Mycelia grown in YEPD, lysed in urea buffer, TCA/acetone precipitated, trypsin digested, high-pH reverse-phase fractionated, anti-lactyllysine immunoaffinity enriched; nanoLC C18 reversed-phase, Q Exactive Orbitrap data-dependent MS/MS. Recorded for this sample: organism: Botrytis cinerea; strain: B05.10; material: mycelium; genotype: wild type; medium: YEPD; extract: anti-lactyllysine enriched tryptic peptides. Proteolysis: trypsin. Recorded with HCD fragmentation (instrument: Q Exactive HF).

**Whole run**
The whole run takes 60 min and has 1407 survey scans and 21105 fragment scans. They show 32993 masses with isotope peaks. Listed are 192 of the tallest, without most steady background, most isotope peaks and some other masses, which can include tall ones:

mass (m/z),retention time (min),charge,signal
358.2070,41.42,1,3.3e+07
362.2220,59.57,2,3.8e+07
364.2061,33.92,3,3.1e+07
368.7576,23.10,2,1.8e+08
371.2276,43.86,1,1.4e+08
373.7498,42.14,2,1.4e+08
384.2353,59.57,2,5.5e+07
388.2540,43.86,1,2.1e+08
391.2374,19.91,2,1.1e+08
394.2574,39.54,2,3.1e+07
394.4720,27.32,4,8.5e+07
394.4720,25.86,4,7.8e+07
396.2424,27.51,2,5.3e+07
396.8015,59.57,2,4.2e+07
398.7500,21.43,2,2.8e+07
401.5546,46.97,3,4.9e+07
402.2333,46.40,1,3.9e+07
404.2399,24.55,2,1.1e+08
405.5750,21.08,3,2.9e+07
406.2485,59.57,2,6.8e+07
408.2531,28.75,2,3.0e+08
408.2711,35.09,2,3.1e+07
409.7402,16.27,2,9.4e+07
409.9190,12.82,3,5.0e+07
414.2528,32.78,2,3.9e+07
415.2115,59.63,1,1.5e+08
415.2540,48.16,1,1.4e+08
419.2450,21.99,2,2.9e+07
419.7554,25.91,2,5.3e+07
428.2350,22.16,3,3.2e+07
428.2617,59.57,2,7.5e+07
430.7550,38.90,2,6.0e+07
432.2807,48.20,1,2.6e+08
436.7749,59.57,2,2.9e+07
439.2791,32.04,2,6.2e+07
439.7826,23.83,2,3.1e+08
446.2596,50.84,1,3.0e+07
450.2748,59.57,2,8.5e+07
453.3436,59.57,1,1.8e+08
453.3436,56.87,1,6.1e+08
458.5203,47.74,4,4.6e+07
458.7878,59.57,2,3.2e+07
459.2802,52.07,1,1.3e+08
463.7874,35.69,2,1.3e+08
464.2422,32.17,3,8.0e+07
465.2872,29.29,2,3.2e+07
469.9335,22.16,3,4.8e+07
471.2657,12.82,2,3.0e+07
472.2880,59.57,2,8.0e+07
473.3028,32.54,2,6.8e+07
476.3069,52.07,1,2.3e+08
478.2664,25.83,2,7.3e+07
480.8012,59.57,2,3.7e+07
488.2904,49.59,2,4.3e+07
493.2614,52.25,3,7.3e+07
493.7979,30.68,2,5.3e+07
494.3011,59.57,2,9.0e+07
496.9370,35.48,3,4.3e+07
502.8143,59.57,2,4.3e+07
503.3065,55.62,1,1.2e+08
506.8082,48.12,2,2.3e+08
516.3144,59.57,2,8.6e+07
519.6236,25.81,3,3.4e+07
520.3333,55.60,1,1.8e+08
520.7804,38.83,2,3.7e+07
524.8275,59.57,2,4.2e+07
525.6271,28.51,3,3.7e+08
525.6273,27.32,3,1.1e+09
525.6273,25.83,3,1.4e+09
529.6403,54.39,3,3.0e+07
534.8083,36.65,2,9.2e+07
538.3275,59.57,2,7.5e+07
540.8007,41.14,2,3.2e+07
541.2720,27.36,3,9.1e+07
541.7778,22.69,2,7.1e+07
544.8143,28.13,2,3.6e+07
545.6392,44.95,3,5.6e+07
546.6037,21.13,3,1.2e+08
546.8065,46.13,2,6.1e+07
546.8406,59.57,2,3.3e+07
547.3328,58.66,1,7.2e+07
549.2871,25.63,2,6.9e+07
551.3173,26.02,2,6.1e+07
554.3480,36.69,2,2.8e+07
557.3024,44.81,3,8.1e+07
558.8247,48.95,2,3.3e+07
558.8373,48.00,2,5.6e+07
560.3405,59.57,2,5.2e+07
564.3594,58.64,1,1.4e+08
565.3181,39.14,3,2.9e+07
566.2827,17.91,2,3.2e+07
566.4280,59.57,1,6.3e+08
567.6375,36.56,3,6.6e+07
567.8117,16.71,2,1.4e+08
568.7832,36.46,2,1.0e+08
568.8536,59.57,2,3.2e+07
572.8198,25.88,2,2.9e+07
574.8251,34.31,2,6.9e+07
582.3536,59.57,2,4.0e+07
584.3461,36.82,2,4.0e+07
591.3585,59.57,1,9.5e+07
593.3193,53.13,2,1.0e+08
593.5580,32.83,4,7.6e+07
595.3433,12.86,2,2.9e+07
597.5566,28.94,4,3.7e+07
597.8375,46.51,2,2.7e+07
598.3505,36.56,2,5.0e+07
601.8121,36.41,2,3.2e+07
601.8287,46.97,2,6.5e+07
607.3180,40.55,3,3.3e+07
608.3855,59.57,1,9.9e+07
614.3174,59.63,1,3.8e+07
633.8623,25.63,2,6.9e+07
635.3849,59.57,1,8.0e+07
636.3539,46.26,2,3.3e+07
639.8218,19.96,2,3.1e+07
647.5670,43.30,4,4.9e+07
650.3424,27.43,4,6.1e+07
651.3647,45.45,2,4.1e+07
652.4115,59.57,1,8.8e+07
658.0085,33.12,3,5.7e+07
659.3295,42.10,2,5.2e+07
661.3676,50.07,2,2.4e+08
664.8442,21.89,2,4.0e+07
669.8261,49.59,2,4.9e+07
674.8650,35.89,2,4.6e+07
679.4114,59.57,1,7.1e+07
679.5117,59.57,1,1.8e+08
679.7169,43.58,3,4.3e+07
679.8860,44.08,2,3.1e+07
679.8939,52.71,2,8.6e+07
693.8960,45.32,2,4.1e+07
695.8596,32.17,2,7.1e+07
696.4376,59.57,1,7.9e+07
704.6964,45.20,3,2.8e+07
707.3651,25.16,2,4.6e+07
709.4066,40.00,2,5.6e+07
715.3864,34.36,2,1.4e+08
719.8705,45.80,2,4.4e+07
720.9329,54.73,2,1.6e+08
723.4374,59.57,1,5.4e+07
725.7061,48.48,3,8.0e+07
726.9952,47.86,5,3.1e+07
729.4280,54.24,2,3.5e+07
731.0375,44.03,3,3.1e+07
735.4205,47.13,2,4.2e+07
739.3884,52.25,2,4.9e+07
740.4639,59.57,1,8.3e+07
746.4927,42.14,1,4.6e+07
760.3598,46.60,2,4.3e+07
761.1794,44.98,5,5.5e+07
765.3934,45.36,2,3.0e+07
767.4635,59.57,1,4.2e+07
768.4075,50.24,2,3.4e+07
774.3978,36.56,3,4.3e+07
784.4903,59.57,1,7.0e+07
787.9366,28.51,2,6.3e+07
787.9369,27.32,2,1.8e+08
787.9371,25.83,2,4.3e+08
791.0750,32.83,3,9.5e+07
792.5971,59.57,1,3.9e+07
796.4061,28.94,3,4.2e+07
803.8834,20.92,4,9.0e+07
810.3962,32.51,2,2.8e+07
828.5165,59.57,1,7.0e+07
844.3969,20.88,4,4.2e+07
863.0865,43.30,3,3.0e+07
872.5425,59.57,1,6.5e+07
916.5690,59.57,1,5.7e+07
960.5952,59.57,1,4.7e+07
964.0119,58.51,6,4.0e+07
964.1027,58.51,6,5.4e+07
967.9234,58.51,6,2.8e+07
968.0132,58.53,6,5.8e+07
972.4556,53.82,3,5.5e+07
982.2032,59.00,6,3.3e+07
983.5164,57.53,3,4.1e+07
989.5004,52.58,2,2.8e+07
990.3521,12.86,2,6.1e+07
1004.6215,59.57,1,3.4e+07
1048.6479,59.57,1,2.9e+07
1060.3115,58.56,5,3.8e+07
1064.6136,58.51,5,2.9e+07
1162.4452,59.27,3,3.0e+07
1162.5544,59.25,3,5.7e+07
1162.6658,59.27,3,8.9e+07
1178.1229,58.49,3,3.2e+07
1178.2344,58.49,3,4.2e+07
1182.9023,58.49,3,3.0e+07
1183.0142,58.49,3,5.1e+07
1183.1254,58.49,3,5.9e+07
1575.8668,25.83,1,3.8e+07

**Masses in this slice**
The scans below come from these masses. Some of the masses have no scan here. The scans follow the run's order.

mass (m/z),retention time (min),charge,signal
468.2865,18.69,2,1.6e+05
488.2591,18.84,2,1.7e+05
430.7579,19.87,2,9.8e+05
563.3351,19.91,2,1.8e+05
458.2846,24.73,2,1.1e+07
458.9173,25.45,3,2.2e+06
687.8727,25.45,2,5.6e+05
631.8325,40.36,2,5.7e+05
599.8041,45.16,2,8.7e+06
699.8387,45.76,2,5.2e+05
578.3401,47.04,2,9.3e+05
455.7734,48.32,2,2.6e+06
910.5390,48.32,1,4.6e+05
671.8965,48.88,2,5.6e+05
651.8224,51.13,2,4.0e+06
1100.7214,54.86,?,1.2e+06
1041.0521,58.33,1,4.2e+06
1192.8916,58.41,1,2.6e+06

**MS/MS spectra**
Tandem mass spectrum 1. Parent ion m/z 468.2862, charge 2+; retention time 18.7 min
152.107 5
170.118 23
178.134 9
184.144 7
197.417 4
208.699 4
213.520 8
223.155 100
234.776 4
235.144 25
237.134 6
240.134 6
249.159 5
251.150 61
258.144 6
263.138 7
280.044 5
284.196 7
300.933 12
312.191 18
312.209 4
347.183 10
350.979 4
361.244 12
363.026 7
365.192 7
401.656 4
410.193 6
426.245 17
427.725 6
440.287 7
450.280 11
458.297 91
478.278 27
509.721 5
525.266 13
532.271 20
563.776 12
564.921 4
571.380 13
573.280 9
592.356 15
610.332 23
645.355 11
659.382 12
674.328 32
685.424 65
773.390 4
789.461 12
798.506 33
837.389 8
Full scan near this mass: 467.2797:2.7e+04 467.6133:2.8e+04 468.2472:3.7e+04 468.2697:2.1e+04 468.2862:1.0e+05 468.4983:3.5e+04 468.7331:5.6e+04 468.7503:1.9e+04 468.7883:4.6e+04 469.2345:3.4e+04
Matched peaks: 361.244 = y2+ +K[hydroxyisobutyryl]K | 458.297 = y3+ +P | 571.380 = y4+ +L | 685.424 = y5+ +N | 798.506 = y6+ +I | 251.150 = b2+ +HI | 365.192 = b3+ +N | 478.278 = b4+ +L | 789.461 = b6+ +PK[hydroxyisobutyryl] | 440.287 = y3-H2O+ | 347.183 = b3-H2O+ | 223.155 = a2+ | 450.280 = a4+ | 284.196 = internal PK[hydroxyisobutyryl]-CO | 312.191 = internal PK[hydroxyisobutyryl]
Rank 1: HINLPK[hydroxyisobutyryl]K
How sure: 90%
Also possible: none

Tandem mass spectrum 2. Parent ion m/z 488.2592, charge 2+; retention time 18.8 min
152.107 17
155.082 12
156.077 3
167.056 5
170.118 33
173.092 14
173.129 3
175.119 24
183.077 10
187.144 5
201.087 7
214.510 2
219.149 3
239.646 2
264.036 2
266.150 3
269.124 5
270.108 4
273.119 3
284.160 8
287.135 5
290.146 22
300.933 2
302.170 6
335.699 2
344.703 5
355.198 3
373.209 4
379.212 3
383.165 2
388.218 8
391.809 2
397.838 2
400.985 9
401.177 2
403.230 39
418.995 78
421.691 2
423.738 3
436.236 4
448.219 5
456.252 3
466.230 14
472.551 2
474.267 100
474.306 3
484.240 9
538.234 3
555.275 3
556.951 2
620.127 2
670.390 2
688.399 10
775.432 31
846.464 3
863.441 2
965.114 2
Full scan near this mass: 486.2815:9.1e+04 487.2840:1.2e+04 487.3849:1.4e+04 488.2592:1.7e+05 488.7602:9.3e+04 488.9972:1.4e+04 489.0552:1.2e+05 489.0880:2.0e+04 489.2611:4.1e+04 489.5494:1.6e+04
Matched peaks: 175.119 = y1+ +R | 290.146 = y2+ +D | 403.230 = y3+ +L | 474.267 = y4+ +A | 688.399 = y5+ +K[hydroxyisobutyryl] | 344.703 = y5++ | 775.432 = y6+ +S | 388.218 = y6++ | 846.464 = y7+ +A | 423.738 = y7++ | 201.087 = b2+ +EA | 273.119 = y2-NH3+ | 456.252 = y4-H2O+ | 670.390 = y5-H2O+ | 335.699 = y5-H2O++ | 379.212 = y6-H2O++ | 183.077 = b2-H2O+ | 270.108 = b3-H2O+ | 484.240 = b4-H2O+ | 555.275 = b5-H2O+ | 173.092 = a2+ | 284.160 = internal SK[hydroxyisobutyryl]-H2O | 302.170 = internal SK[hydroxyisobutyryl] | 355.198 = internal ASK[hydroxyisobutyryl]-H2O | 373.209 = internal ASK[hydroxyisobutyryl]
Rank 1: EASK[hydroxyisobutyryl]ALDR
How sure: 90%
Also possible: none

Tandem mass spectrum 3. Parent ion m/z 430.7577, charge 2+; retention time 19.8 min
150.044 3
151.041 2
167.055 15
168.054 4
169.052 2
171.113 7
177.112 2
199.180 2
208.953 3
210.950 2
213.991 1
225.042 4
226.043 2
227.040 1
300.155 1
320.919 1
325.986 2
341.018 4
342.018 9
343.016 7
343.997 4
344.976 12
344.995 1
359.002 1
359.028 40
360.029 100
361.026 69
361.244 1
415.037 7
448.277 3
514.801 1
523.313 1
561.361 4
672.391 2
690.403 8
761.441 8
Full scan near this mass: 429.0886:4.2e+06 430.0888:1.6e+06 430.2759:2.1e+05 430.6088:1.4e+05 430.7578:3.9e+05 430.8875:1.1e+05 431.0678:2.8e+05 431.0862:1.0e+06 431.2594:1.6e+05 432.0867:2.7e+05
Matched peaks: 361.244 = y2+ +K[hydroxyisobutyryl]K | 448.277 = y3+ +S | 561.361 = y4+ +L | 690.403 = y5+ +E | 761.441 = y6+ +A | 171.113 = b2+ +VA | 300.155 = b3+ +E | 672.391 = y5-H2O+
Rank 1: VAELSK[hydroxyisobutyryl]K
How sure: 35%
Also possible: none

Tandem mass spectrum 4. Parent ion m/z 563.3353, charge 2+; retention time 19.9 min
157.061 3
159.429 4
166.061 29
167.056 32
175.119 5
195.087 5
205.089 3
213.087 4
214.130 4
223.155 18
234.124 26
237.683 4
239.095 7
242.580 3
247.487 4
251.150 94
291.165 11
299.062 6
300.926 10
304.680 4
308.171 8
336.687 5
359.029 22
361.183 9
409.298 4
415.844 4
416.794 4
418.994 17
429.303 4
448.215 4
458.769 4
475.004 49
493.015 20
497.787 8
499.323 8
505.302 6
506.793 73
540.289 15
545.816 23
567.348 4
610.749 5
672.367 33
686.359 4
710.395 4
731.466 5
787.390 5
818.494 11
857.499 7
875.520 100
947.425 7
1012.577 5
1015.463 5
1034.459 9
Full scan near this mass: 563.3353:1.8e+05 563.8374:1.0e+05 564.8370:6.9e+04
Matched peaks: 291.165 = y3+ +GSK | 505.302 = y4+ +K[hydroxyisobutyryl] | 731.466 = y6+ +IL | 818.494 = y7+ +S | 875.520 = y8+ +G | 1012.577 = y9+ +H | 506.793 = y9++ | 251.150 = b2+ +LH | 308.171 = b3+ +G | 497.787 = y9-H2O++ | 223.155 = a2+ | 195.087 = internal HG
Rank 1: LHGSILK[hydroxyisobutyryl]GSK
How sure: 90%
Also possible: none

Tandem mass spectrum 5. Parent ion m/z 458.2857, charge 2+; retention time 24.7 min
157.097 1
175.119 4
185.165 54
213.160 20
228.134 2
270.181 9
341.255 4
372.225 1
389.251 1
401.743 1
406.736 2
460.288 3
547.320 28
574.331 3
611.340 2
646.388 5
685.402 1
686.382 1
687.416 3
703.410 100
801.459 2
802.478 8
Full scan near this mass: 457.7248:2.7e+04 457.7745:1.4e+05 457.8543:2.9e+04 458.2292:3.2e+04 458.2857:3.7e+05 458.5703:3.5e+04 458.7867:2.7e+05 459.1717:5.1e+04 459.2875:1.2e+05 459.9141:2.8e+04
Matched peaks: 175.119 = y1+ +R | 389.251 = y2+ +K[hydroxyisobutyryl] | 460.288 = y3+ +A | 547.320 = y4+ +S | 646.388 = y5+ +V | 703.410 = y6+ +G | 802.478 = y7+ +V | 401.743 = y7++ | 213.160 = b2+ +LV | 270.181 = b3+ +G | 372.225 = y2-NH3+ | 685.402 = y6-H2O+ | 686.382 = y6-NH3+ | 185.165 = a2+ | 157.097 = internal VG
Rank 1: LVGVSAK[hydroxyisobutyryl]R
How sure: 90%
Also possible: none

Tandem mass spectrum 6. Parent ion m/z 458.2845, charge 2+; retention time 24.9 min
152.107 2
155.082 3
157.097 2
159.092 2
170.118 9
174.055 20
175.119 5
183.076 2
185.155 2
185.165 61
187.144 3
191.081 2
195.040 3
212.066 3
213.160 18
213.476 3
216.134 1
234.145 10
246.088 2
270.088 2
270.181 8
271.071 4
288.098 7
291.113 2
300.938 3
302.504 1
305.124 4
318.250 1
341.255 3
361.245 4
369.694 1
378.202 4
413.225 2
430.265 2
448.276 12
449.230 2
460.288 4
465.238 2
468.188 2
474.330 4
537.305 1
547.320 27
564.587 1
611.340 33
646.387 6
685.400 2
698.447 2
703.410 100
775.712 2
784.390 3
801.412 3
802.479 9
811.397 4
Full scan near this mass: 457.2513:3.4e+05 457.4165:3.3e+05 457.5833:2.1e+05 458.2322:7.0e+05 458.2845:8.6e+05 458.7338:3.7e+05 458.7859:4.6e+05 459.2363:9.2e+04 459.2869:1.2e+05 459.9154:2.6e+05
Same precursor as scan 5 and at about the same time. Recurring here: scan 5's b2+, b3+, y1+, y3+, y4+, y5+, y6+ and y7+.
Matched peaks: 175.119 = y1+ +R | 460.288 = y3+ +AK[hydroxyisobutyryl] | 547.320 = y4+ +S | 646.387 = y5+ +V | 703.410 = y6+ +G | 802.479 = y7+ +V | 213.160 = b2+ +LV | 270.181 = b3+ +G | 685.400 = y6-H2O+ | 185.165 = a2+ | 157.097 = internal VG
Rank 1: LVGVSAK[hydroxyisobutyryl]R
How sure: 90%
Also possible: none

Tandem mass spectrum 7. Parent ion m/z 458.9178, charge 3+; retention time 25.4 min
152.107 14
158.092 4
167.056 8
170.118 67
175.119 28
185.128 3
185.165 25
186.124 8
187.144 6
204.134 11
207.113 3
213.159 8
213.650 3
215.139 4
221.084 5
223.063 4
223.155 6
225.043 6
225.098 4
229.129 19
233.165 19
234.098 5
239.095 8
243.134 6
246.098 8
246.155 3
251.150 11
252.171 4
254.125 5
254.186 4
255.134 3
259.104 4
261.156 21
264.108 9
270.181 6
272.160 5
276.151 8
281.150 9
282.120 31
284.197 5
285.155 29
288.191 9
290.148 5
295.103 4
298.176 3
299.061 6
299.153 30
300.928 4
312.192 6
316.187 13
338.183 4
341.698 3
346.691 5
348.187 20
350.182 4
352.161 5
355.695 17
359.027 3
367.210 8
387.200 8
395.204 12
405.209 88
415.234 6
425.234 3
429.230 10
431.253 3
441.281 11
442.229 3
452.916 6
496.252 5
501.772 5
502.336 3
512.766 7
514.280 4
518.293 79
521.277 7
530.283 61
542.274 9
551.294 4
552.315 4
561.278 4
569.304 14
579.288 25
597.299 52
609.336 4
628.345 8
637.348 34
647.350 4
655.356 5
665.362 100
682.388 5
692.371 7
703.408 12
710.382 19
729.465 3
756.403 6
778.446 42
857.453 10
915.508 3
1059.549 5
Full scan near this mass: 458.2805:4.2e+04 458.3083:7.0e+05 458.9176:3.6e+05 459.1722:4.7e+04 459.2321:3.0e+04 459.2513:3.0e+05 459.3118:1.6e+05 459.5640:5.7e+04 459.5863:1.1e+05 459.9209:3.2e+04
Matched peaks: 204.134 = y2+ +GK | 261.156 = y3+ +G | 348.187 = y4+ +S | 405.209 = y5+ +G | 518.293 = y6+ +I | 665.362 = y7+ +F | 778.446 = y8+ +L | 915.508 = y9+ +H | 501.772 = y10++ +S | 1059.549 = y11+ +G | 530.283 = y11++ | 637.348 = y12++ +K[hydroxyisobutyryl] | 425.234 = y12+++ | 316.187 = b2+ +TK[hydroxyisobutyryl] | 597.299 = b5+ +GSH | 299.153 = b5++ | 710.382 = b6+ +L | 355.695 = b6++ | 857.453 = b7+ +F | 429.230 = b7++ | 514.280 = b9++ +IG | 186.124 = y2-H2O+ | 387.200 = y5-H2O+ | 647.350 = y7-H2O+ | 521.277 = y11-H2O++ | 628.345 = y12-H2O++ | 298.176 = b2-H2O+ | 442.229 = b4-H2O+ | 579.288 = b5-H2O+ | 290.148 = b5-H2O++ | 692.371 = b6-H2O+ | 346.691 = b6-H2O++ | 288.191 = a2+ | 569.304 = a5+ | 682.388 = a6+ | 452.916 = parent-H2O+++ | 223.155 = internal HL-CO | 225.098 = internal SH | 251.150 = internal HL | 259.104 = internal GSGG | 264.108 = internal GSH-H2O | 272.160 = internal K[hydroxyisobutyryl]G | 282.120 = internal GSH | 338.183 = internal SHL | 395.204 = internal GSHL | 496.252 = internal K[hydroxyisobutyryl]GSH
Rank 1: TK[hydroxyisobutyryl]GSHLFIGSGGK
How sure: 90%
Also possible: none

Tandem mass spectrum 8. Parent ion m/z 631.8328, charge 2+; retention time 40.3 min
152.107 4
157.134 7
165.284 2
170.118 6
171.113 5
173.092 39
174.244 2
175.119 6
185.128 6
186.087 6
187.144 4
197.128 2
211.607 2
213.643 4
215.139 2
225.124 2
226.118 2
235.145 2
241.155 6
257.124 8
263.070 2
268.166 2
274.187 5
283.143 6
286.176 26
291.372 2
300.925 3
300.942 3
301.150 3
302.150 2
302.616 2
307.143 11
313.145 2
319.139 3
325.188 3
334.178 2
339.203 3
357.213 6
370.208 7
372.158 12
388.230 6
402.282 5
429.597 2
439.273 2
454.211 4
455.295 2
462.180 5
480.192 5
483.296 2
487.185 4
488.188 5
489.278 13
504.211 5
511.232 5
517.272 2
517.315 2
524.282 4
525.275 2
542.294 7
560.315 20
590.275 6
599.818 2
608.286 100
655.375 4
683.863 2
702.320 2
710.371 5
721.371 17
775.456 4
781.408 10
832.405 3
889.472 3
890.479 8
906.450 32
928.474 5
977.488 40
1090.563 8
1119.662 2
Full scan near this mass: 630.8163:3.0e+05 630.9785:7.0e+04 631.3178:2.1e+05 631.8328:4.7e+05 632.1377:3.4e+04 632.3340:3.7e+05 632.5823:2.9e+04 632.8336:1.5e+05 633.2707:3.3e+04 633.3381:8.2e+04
Matched peaks: 307.143 = y2+ +C[Carbamidomethyl]K | 454.211 = y3+ +F | 511.232 = y4+ +G | 608.286 = y5+ +P | 721.371 = y6+ +I | 906.450 = y8+ +GQ | 977.488 = y9+ +A | 1090.563 = y10+ +I | 173.092 = b2+ +TA | 286.176 = b3+ +I | 357.213 = b4+ +A | 542.294 = b6+ +GQ | 655.375 = b7+ +I | 832.405 = y7-NH3+ | 268.166 = b3-H2O+ | 339.203 = b4-H2O+ | 524.282 = b6-H2O+ | 157.134 = internal AI-CO | 185.128 = internal AI | 186.087 = internal GQ | 257.124 = internal AGQ | 302.150 = internal PGF | 370.208 = internal IAGQ | 462.180 = internal PGFC[Carbamidomethyl]
Rank 1: TAIAGQIPGFC[Carbamidomethyl]K
How sure: 99%
Also possible: none

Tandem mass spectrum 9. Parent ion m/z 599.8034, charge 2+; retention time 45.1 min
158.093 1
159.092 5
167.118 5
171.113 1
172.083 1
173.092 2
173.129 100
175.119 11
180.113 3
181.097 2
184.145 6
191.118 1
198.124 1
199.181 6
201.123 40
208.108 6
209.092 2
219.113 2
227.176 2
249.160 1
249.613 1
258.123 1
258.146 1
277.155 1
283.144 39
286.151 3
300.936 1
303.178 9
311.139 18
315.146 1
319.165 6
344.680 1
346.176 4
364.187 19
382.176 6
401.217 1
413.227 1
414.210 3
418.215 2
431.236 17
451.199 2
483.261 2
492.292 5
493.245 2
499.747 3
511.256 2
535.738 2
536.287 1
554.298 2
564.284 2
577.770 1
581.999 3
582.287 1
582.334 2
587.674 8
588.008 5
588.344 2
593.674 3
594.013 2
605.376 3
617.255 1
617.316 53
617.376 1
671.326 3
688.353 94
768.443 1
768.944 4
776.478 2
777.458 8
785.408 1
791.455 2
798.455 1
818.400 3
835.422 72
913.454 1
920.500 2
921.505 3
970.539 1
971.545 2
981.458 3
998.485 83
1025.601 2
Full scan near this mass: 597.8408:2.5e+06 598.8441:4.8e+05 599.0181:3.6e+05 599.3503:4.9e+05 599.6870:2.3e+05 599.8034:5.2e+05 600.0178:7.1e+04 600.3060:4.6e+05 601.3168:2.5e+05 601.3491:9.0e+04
Matched peaks: 175.119 = y1+ +R | 303.178 = y2+ +Q | 431.236 = y3+ +Q | 617.316 = y4+ +W | 688.353 = y5+ +A | 344.680 = y5++ | 835.422 = y6+ +F | 418.215 = y6++ | 998.485 = y7+ +Y | 499.747 = y7++ | 201.123 = b2+ +SI | 364.187 = b3+ +Y | 511.256 = b4+ +F | 582.287 = b5+ +A | 158.093 = y1-NH3+ | 286.151 = y2-NH3+ | 413.227 = y3-H2O+ | 414.210 = y3-NH3+ | 671.326 = y5-NH3+ | 818.400 = y6-NH3+ | 981.458 = y7-NH3+ | 346.176 = b3-H2O+ | 493.245 = b4-H2O+ | 564.284 = b5-H2O+ | 173.129 = a2+ | 483.261 = a4+ | 554.298 = a5+ | 191.118 = internal FA-CO | 219.113 = internal FA | 249.160 = internal IY-CO | 258.123 = internal AW | 277.155 = internal IY | 283.144 = internal YF-CO | 311.139 = internal YF | 315.146 = internal WQ | 382.176 = internal YFA | 159.092 = immonium W
Rank 1: SIYFAWQQR
How sure: 99%
Also possible: none

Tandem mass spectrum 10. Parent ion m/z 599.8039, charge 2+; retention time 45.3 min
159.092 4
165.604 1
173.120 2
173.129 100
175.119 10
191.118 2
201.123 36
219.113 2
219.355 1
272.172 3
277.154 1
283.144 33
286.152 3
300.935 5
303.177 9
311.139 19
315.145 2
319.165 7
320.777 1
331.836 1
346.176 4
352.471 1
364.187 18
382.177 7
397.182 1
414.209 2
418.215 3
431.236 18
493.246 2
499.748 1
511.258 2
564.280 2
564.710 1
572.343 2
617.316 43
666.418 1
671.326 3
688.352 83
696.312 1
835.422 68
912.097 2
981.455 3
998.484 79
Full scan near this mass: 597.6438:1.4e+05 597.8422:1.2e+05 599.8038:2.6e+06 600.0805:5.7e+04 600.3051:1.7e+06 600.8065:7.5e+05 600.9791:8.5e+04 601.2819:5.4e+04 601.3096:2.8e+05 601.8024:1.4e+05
Same precursor as scan 9 and at about the same time. The peaks in common include scan 9's y2+, y3+, y4+, y5+, y6+, y6++, y7+ and y7++.
Matched peaks: 175.119 = y1+ +R | 303.177 = y2+ +Q | 431.236 = y3+ +Q | 617.316 = y4+ +W | 688.352 = y5+ +A | 835.422 = y6+ +F | 418.215 = y6++ | 998.484 = y7+ +Y | 499.748 = y7++ | 201.123 = b2+ +SI | 364.187 = b3+ +Y | 511.258 = b4+ +F | 286.152 = y2-NH3+ | 414.209 = y3-NH3+ | 671.326 = y5-NH3+ | 981.455 = y7-NH3+ | 346.176 = b3-H2O+ | 493.246 = b4-H2O+ | 564.280 = b5-H2O+ | 173.129 = a2+ | 191.118 = internal FA-CO | 219.113 = internal FA | 277.154 = internal IY | 283.144 = internal YF-CO | 311.139 = internal YF | 315.145 = internal WQ | 382.177 = internal YFA | 159.092 = immonium W
Rank 1: SIYFAWQQR
How sure: 99%
Also possible: none

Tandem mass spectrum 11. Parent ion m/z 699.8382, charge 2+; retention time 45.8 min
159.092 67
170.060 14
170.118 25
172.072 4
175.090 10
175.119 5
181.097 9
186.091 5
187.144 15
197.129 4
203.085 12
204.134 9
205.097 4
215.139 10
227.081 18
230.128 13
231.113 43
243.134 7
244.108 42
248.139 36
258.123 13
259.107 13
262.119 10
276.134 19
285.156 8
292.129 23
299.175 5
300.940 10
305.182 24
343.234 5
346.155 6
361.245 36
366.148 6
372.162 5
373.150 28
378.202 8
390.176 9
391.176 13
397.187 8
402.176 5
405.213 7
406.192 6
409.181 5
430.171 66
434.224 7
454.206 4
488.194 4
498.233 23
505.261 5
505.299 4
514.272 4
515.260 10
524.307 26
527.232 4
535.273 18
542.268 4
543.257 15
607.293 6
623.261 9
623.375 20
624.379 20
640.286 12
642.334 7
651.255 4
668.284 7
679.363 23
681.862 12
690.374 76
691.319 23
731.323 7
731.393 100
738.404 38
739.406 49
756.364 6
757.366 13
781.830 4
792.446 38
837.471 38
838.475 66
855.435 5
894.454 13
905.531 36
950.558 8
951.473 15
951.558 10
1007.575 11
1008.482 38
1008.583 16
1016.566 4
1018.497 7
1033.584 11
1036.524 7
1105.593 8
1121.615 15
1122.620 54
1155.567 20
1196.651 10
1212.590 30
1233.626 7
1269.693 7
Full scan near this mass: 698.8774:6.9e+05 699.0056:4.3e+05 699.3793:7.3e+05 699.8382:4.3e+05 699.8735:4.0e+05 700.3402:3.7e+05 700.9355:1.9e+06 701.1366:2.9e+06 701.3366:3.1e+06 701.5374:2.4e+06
Matched peaks: 204.134 = y2+ +GK | 305.182 = y3+ +T | 434.224 = y4+ +E | 535.273 = y5+ +T | 731.393 = y7+ +PV | 894.454 = y8+ +Y | 951.473 = y9+ +G | 1155.567 = y11+ +FG | 1212.590 = y12+ +G | 244.108 = b2+ +WG | 391.176 = b3+ +F | 668.284 = b6+ +GGY | 640.286 = a6+ | 691.319 = parent-NH3++ | 262.119 = internal GFG | 159.092 = immonium W
Rank 1: WGFGGYPVTETGK
How sure: 99%
Also possible: none
Apparently also in the isolation window: AMYQLISSSIGTK (2+, m/z 699.87): 203.085 = b2+ | 366.148 = b3+ | 505.299 = y5+ | 607.293 = b5+ | 679.363 = y7+ | 792.446 = y8+ | 905.531 = y9+ | 1033.584 = y10+ | 1196.651 = y11+

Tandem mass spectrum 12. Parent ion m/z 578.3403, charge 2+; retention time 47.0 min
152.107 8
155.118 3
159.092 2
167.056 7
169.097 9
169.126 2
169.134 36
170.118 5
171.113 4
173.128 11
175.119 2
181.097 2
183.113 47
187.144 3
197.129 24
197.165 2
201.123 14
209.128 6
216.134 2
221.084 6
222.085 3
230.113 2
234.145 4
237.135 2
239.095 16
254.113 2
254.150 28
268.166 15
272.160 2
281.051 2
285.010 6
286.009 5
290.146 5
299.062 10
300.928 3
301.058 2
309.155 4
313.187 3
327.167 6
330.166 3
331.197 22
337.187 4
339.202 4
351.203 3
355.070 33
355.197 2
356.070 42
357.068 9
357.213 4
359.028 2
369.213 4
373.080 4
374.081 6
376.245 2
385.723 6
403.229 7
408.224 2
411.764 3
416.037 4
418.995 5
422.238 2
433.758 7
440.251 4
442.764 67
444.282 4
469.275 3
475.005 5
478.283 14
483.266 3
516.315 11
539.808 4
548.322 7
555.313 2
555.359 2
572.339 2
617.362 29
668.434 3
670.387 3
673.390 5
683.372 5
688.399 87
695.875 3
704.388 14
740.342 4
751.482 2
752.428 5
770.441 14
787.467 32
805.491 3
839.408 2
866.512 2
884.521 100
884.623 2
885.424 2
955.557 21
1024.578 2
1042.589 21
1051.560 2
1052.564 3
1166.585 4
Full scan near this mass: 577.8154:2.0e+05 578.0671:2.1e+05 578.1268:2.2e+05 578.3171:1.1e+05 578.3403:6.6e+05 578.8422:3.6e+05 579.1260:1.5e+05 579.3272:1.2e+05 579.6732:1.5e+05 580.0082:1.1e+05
Matched peaks: 290.146 = y2+ +RD | 403.229 = y3+ +L | 516.315 = y4+ +L | 617.362 = y5+ +T | 688.399 = y6+ +A | 787.467 = y7+ +V | 884.521 = y8+ +P | 442.764 = y8++ | 955.557 = y9+ +A | 478.283 = y9++ | 1042.589 = y10+ +S | 201.123 = b2+ +LS | 272.160 = b3+ +A | 369.213 = b4+ +P | 670.387 = y6-H2O+ | 770.441 = y7-NH3+ | 385.723 = y7-NH3++ | 866.512 = y8-H2O+ | 433.758 = y8-H2O++ | 469.275 = y9-H2O++ | 1024.578 = y10-H2O+ | 183.113 = b2-H2O+ | 254.150 = b3-H2O+ | 351.203 = b4-H2O+ | 173.128 = a2+ | 169.097 = internal AP | 169.134 = internal PV-CO | 171.113 = internal VA | 197.129 = internal PV | 268.166 = internal APV | 339.202 = internal APVA | 355.197 = internal SAPV
Rank 1: LSAPVATLLRD
How sure: 99%
Also possible: none

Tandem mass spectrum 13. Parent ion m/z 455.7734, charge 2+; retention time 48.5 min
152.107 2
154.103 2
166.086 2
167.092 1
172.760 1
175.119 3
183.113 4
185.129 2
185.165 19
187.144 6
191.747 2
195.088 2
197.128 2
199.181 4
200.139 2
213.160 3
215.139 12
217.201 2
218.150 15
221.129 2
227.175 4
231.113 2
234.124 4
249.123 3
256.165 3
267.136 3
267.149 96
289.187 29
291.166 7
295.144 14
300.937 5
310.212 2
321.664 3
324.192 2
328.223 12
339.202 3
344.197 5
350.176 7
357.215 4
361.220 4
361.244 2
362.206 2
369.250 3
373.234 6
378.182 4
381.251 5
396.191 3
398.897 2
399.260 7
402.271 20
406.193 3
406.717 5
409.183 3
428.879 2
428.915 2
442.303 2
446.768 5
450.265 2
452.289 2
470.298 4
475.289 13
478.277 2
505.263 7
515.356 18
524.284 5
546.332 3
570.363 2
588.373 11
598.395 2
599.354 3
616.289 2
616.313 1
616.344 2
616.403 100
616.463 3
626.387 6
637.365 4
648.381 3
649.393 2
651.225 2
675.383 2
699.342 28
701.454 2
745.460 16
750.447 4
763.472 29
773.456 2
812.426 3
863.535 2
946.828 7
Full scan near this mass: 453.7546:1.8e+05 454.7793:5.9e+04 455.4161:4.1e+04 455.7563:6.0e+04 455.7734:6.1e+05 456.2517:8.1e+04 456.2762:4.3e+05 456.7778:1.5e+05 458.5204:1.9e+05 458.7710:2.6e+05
Matched peaks: 218.150 = y2+ +AK | 289.187 = y3+ +A | 402.271 = y4+ +L | 515.356 = y5+ +L | 616.403 = y6+ +T | 763.472 = y7+ +F | 295.144 = b2+ +FF | 396.191 = b3+ +T | 200.139 = y2-H2O+ | 598.395 = y6-H2O+ | 745.460 = y7-H2O+ | 373.234 = y7-H2O++ | 378.182 = b3-H2O+ | 675.383 = b6-H2O+ | 267.149 = a2+ | 446.768 = parent-H2O++ | 185.129 = internal LA | 187.144 = internal TL-CO | 197.128 = internal TL-H2O | 199.181 = internal LL-CO | 215.139 = internal TL | 221.129 = internal FT-CO | 227.175 = internal LL | 231.113 = internal FT-H2O | 249.123 = internal FT | 256.165 = internal LAA | 310.212 = internal TLL-H2O | 328.223 = internal TLL | 344.197 = internal FTL-H2O | 362.206 = internal FTL | 369.250 = internal LLAA | 399.260 = internal TLLA | 475.289 = internal FTLL
Rank 1: FFTLLAAK
How sure: 98%
Also possible: none

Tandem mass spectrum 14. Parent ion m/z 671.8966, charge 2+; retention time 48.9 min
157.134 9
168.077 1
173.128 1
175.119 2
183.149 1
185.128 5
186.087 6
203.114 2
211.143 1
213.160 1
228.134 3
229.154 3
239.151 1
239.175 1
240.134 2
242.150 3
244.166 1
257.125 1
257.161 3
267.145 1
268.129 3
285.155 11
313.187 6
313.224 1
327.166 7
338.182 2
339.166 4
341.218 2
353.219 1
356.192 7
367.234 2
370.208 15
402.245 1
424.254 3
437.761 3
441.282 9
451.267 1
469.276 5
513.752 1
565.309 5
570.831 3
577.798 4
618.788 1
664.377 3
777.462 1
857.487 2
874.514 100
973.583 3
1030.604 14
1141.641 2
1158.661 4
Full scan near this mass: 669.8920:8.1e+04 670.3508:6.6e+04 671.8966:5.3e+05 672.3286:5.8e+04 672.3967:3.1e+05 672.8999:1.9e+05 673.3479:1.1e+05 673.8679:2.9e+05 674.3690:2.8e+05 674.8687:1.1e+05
Matched peaks: 175.119 = y1+ +R | 402.245 = y3+ +IN | 565.309 = y4+ +Y | 664.377 = y5+ +V | 777.462 = y6+ +L | 874.514 = y7+ +P | 437.761 = y7++ | 973.583 = y8+ +V | 1030.604 = y9+ +G | 1158.661 = y10+ +Q | 185.128 = b2+ +AI | 313.187 = b3+ +Q | 370.208 = b4+ +G | 469.276 = b5+ +V | 857.487 = y7-NH3+ | 1141.641 = y10-NH3+ | 451.267 = b5-H2O+ | 157.134 = a2+ | 441.282 = a5+ | 183.149 = internal PL-CO | 186.087 = internal QG | 211.143 = internal PL | 213.160 = internal LV | 228.134 = internal IN | 242.150 = internal IQ | 285.155 = internal QGV | 367.234 = internal GVPL
Rank 1: AIQGVPLVYINR
How sure: 99%
Also possible: none

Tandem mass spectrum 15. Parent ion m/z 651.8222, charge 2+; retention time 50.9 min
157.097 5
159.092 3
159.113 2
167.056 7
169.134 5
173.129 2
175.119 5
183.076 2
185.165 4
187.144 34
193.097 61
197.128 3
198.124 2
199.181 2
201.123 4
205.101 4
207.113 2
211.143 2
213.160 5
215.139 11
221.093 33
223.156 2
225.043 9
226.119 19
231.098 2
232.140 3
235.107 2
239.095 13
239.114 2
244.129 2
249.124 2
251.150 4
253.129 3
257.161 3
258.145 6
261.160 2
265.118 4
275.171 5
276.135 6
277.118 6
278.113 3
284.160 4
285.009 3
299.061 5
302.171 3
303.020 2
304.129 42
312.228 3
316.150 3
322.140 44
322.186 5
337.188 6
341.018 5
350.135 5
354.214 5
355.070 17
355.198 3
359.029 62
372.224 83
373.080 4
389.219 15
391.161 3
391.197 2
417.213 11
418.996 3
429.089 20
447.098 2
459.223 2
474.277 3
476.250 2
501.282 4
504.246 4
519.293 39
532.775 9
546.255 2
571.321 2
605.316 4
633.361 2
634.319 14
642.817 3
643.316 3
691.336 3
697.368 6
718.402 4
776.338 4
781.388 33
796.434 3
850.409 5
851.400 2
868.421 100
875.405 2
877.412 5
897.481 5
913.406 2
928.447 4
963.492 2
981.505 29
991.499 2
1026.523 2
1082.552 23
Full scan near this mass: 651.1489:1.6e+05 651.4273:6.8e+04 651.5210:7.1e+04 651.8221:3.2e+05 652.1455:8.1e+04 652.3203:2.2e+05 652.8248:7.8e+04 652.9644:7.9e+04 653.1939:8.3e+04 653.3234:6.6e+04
Matched peaks: 275.171 = y2+ +QK | 372.224 = y3+ +P | 519.293 = y4+ +F | 634.319 = y5+ +D | 781.388 = y6+ +F | 391.197 = y6++ | 868.421 = y7+ +S | 981.505 = y8+ +L | 1082.552 = y9+ +T | 221.093 = b2+ +GY | 322.140 = b3+ +T | 257.161 = y2-H2O+ | 258.145 = y2-NH3+ | 354.214 = y3-H2O+ | 355.198 = y3-NH3+ | 501.282 = y4-H2O+ | 850.409 = y7-H2O+ | 851.400 = y7-NH3+ | 963.492 = y8-H2O+ | 532.775 = y9-H2O++ | 304.129 = b3-H2O+ | 417.213 = b4-H2O+ | 504.246 = b5-H2O+ | 913.406 = b8-H2O+ | 193.097 = a2+ | 642.817 = parent-H2O++ | 173.129 = internal LS-CO | 187.144 = internal TL-CO | 197.128 = internal TL-H2O | 198.124 = internal PQ-CO | 201.123 = internal LS | 207.113 = internal SF-CO | 215.139 = internal TL | 226.119 = internal PQ | 235.107 = internal SF | 265.118 = internal YT | 284.160 = internal TLS-H2O | 302.171 = internal TLS | 350.135 = internal SFD | 643.316 = parent-H2O++ isotope
Rank 1: GYTLSFDFPQK
How sure: 99%
Also possible: none

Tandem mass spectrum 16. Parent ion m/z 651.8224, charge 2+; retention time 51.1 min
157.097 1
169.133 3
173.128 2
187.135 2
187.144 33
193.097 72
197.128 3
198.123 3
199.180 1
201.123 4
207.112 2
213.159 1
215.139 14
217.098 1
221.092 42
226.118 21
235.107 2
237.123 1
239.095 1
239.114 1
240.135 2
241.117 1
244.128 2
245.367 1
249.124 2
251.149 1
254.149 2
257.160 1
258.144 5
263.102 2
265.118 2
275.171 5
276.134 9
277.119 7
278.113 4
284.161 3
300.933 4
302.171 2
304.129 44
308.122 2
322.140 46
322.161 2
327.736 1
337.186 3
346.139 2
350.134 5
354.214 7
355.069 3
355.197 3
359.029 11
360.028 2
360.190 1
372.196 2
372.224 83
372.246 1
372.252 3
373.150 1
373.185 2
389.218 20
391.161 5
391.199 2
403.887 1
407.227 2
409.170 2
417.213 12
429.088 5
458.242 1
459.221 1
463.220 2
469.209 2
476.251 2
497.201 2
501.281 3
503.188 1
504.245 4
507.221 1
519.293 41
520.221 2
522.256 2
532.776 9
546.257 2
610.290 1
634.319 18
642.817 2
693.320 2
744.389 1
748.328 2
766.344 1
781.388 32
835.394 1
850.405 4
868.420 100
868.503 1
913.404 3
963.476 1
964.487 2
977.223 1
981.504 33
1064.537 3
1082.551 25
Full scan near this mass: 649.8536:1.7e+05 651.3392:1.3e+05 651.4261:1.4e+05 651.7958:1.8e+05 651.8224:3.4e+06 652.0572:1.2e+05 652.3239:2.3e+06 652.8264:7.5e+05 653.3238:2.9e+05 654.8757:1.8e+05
The same precursor as scan 15 and at about the same time. Recurring here: scan 15's y3+, y4+, y5+, y6+, y6++, y7+, y8+ and y9+.
Matched peaks: 275.171 = y2+ +QK | 372.224 = y3+ +P | 519.293 = y4+ +F | 634.319 = y5+ +D | 781.388 = y6+ +F | 391.199 = y6++ | 868.420 = y7+ +S | 981.504 = y8+ +L | 1082.551 = y9+ +T | 221.092 = b2+ +GY | 322.140 = b3+ +T | 522.256 = b5+ +LS | 257.160 = y2-H2O+ | 258.144 = y2-NH3+ | 354.214 = y3-H2O+ | 355.197 = y3-NH3+ | 501.281 = y4-H2O+ | 850.405 = y7-H2O+ | 1064.537 = y9-H2O+ | 532.776 = y9-H2O++ | 304.129 = b3-H2O+ | 417.213 = b4-H2O+ | 504.245 = b5-H2O+ | 766.344 = b7-H2O+ | 913.404 = b8-H2O+ | 193.097 = a2+ | 642.817 = parent-H2O++ | 173.128 = internal LS-CO | 187.144 = internal TL-CO | 197.128 = internal TL-H2O | 198.123 = internal PQ-CO | 201.123 = internal LS | 207.112 = internal SF-CO | 215.139 = internal TL | 217.098 = internal SF-H2O | 226.118 = internal PQ | 235.107 = internal SF | 237.123 = internal YT-CO | 263.102 = internal FD | 265.118 = internal YT | 284.161 = internal TLS-H2O | 302.171 = internal TLS | 350.134 = internal SFD | 373.185 = internal FPQ | 463.220 = internal LSFD | 497.201 = internal SFDF | 507.221 = internal FDFP
Rank 1: GYTLSFDFPQK
How sure: 99%
Also possible: none

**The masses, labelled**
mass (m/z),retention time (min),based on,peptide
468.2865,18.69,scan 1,HINLPK[hydroxyisobutyryl]K
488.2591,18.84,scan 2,EASK[hydroxyisobutyryl]ALDR
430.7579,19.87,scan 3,VAELSK[hydroxyisobutyryl]K (only a guess)
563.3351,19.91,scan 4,LHGSILK[hydroxyisobutyryl]GSK
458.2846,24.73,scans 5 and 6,LVGVSAK[hydroxyisobutyryl]R
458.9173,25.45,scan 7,TK[hydroxyisobutyryl]GSHLFIGSGGK
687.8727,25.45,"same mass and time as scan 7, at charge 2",TK[hydroxyisobutyryl]GSHLFIGSGGK
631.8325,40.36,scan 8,TAIAGQIPGFC[Carbamidomethyl]K
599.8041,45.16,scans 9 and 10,SIYFAWQQR
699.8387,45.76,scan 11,WGFGGYPVTETGK
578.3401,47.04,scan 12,LSAPVATLLRD
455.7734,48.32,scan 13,FFTLLAAK
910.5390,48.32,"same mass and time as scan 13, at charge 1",FFTLLAAK
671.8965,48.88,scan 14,AIQGVPLVYINR
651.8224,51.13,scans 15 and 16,GYTLSFDFPQK
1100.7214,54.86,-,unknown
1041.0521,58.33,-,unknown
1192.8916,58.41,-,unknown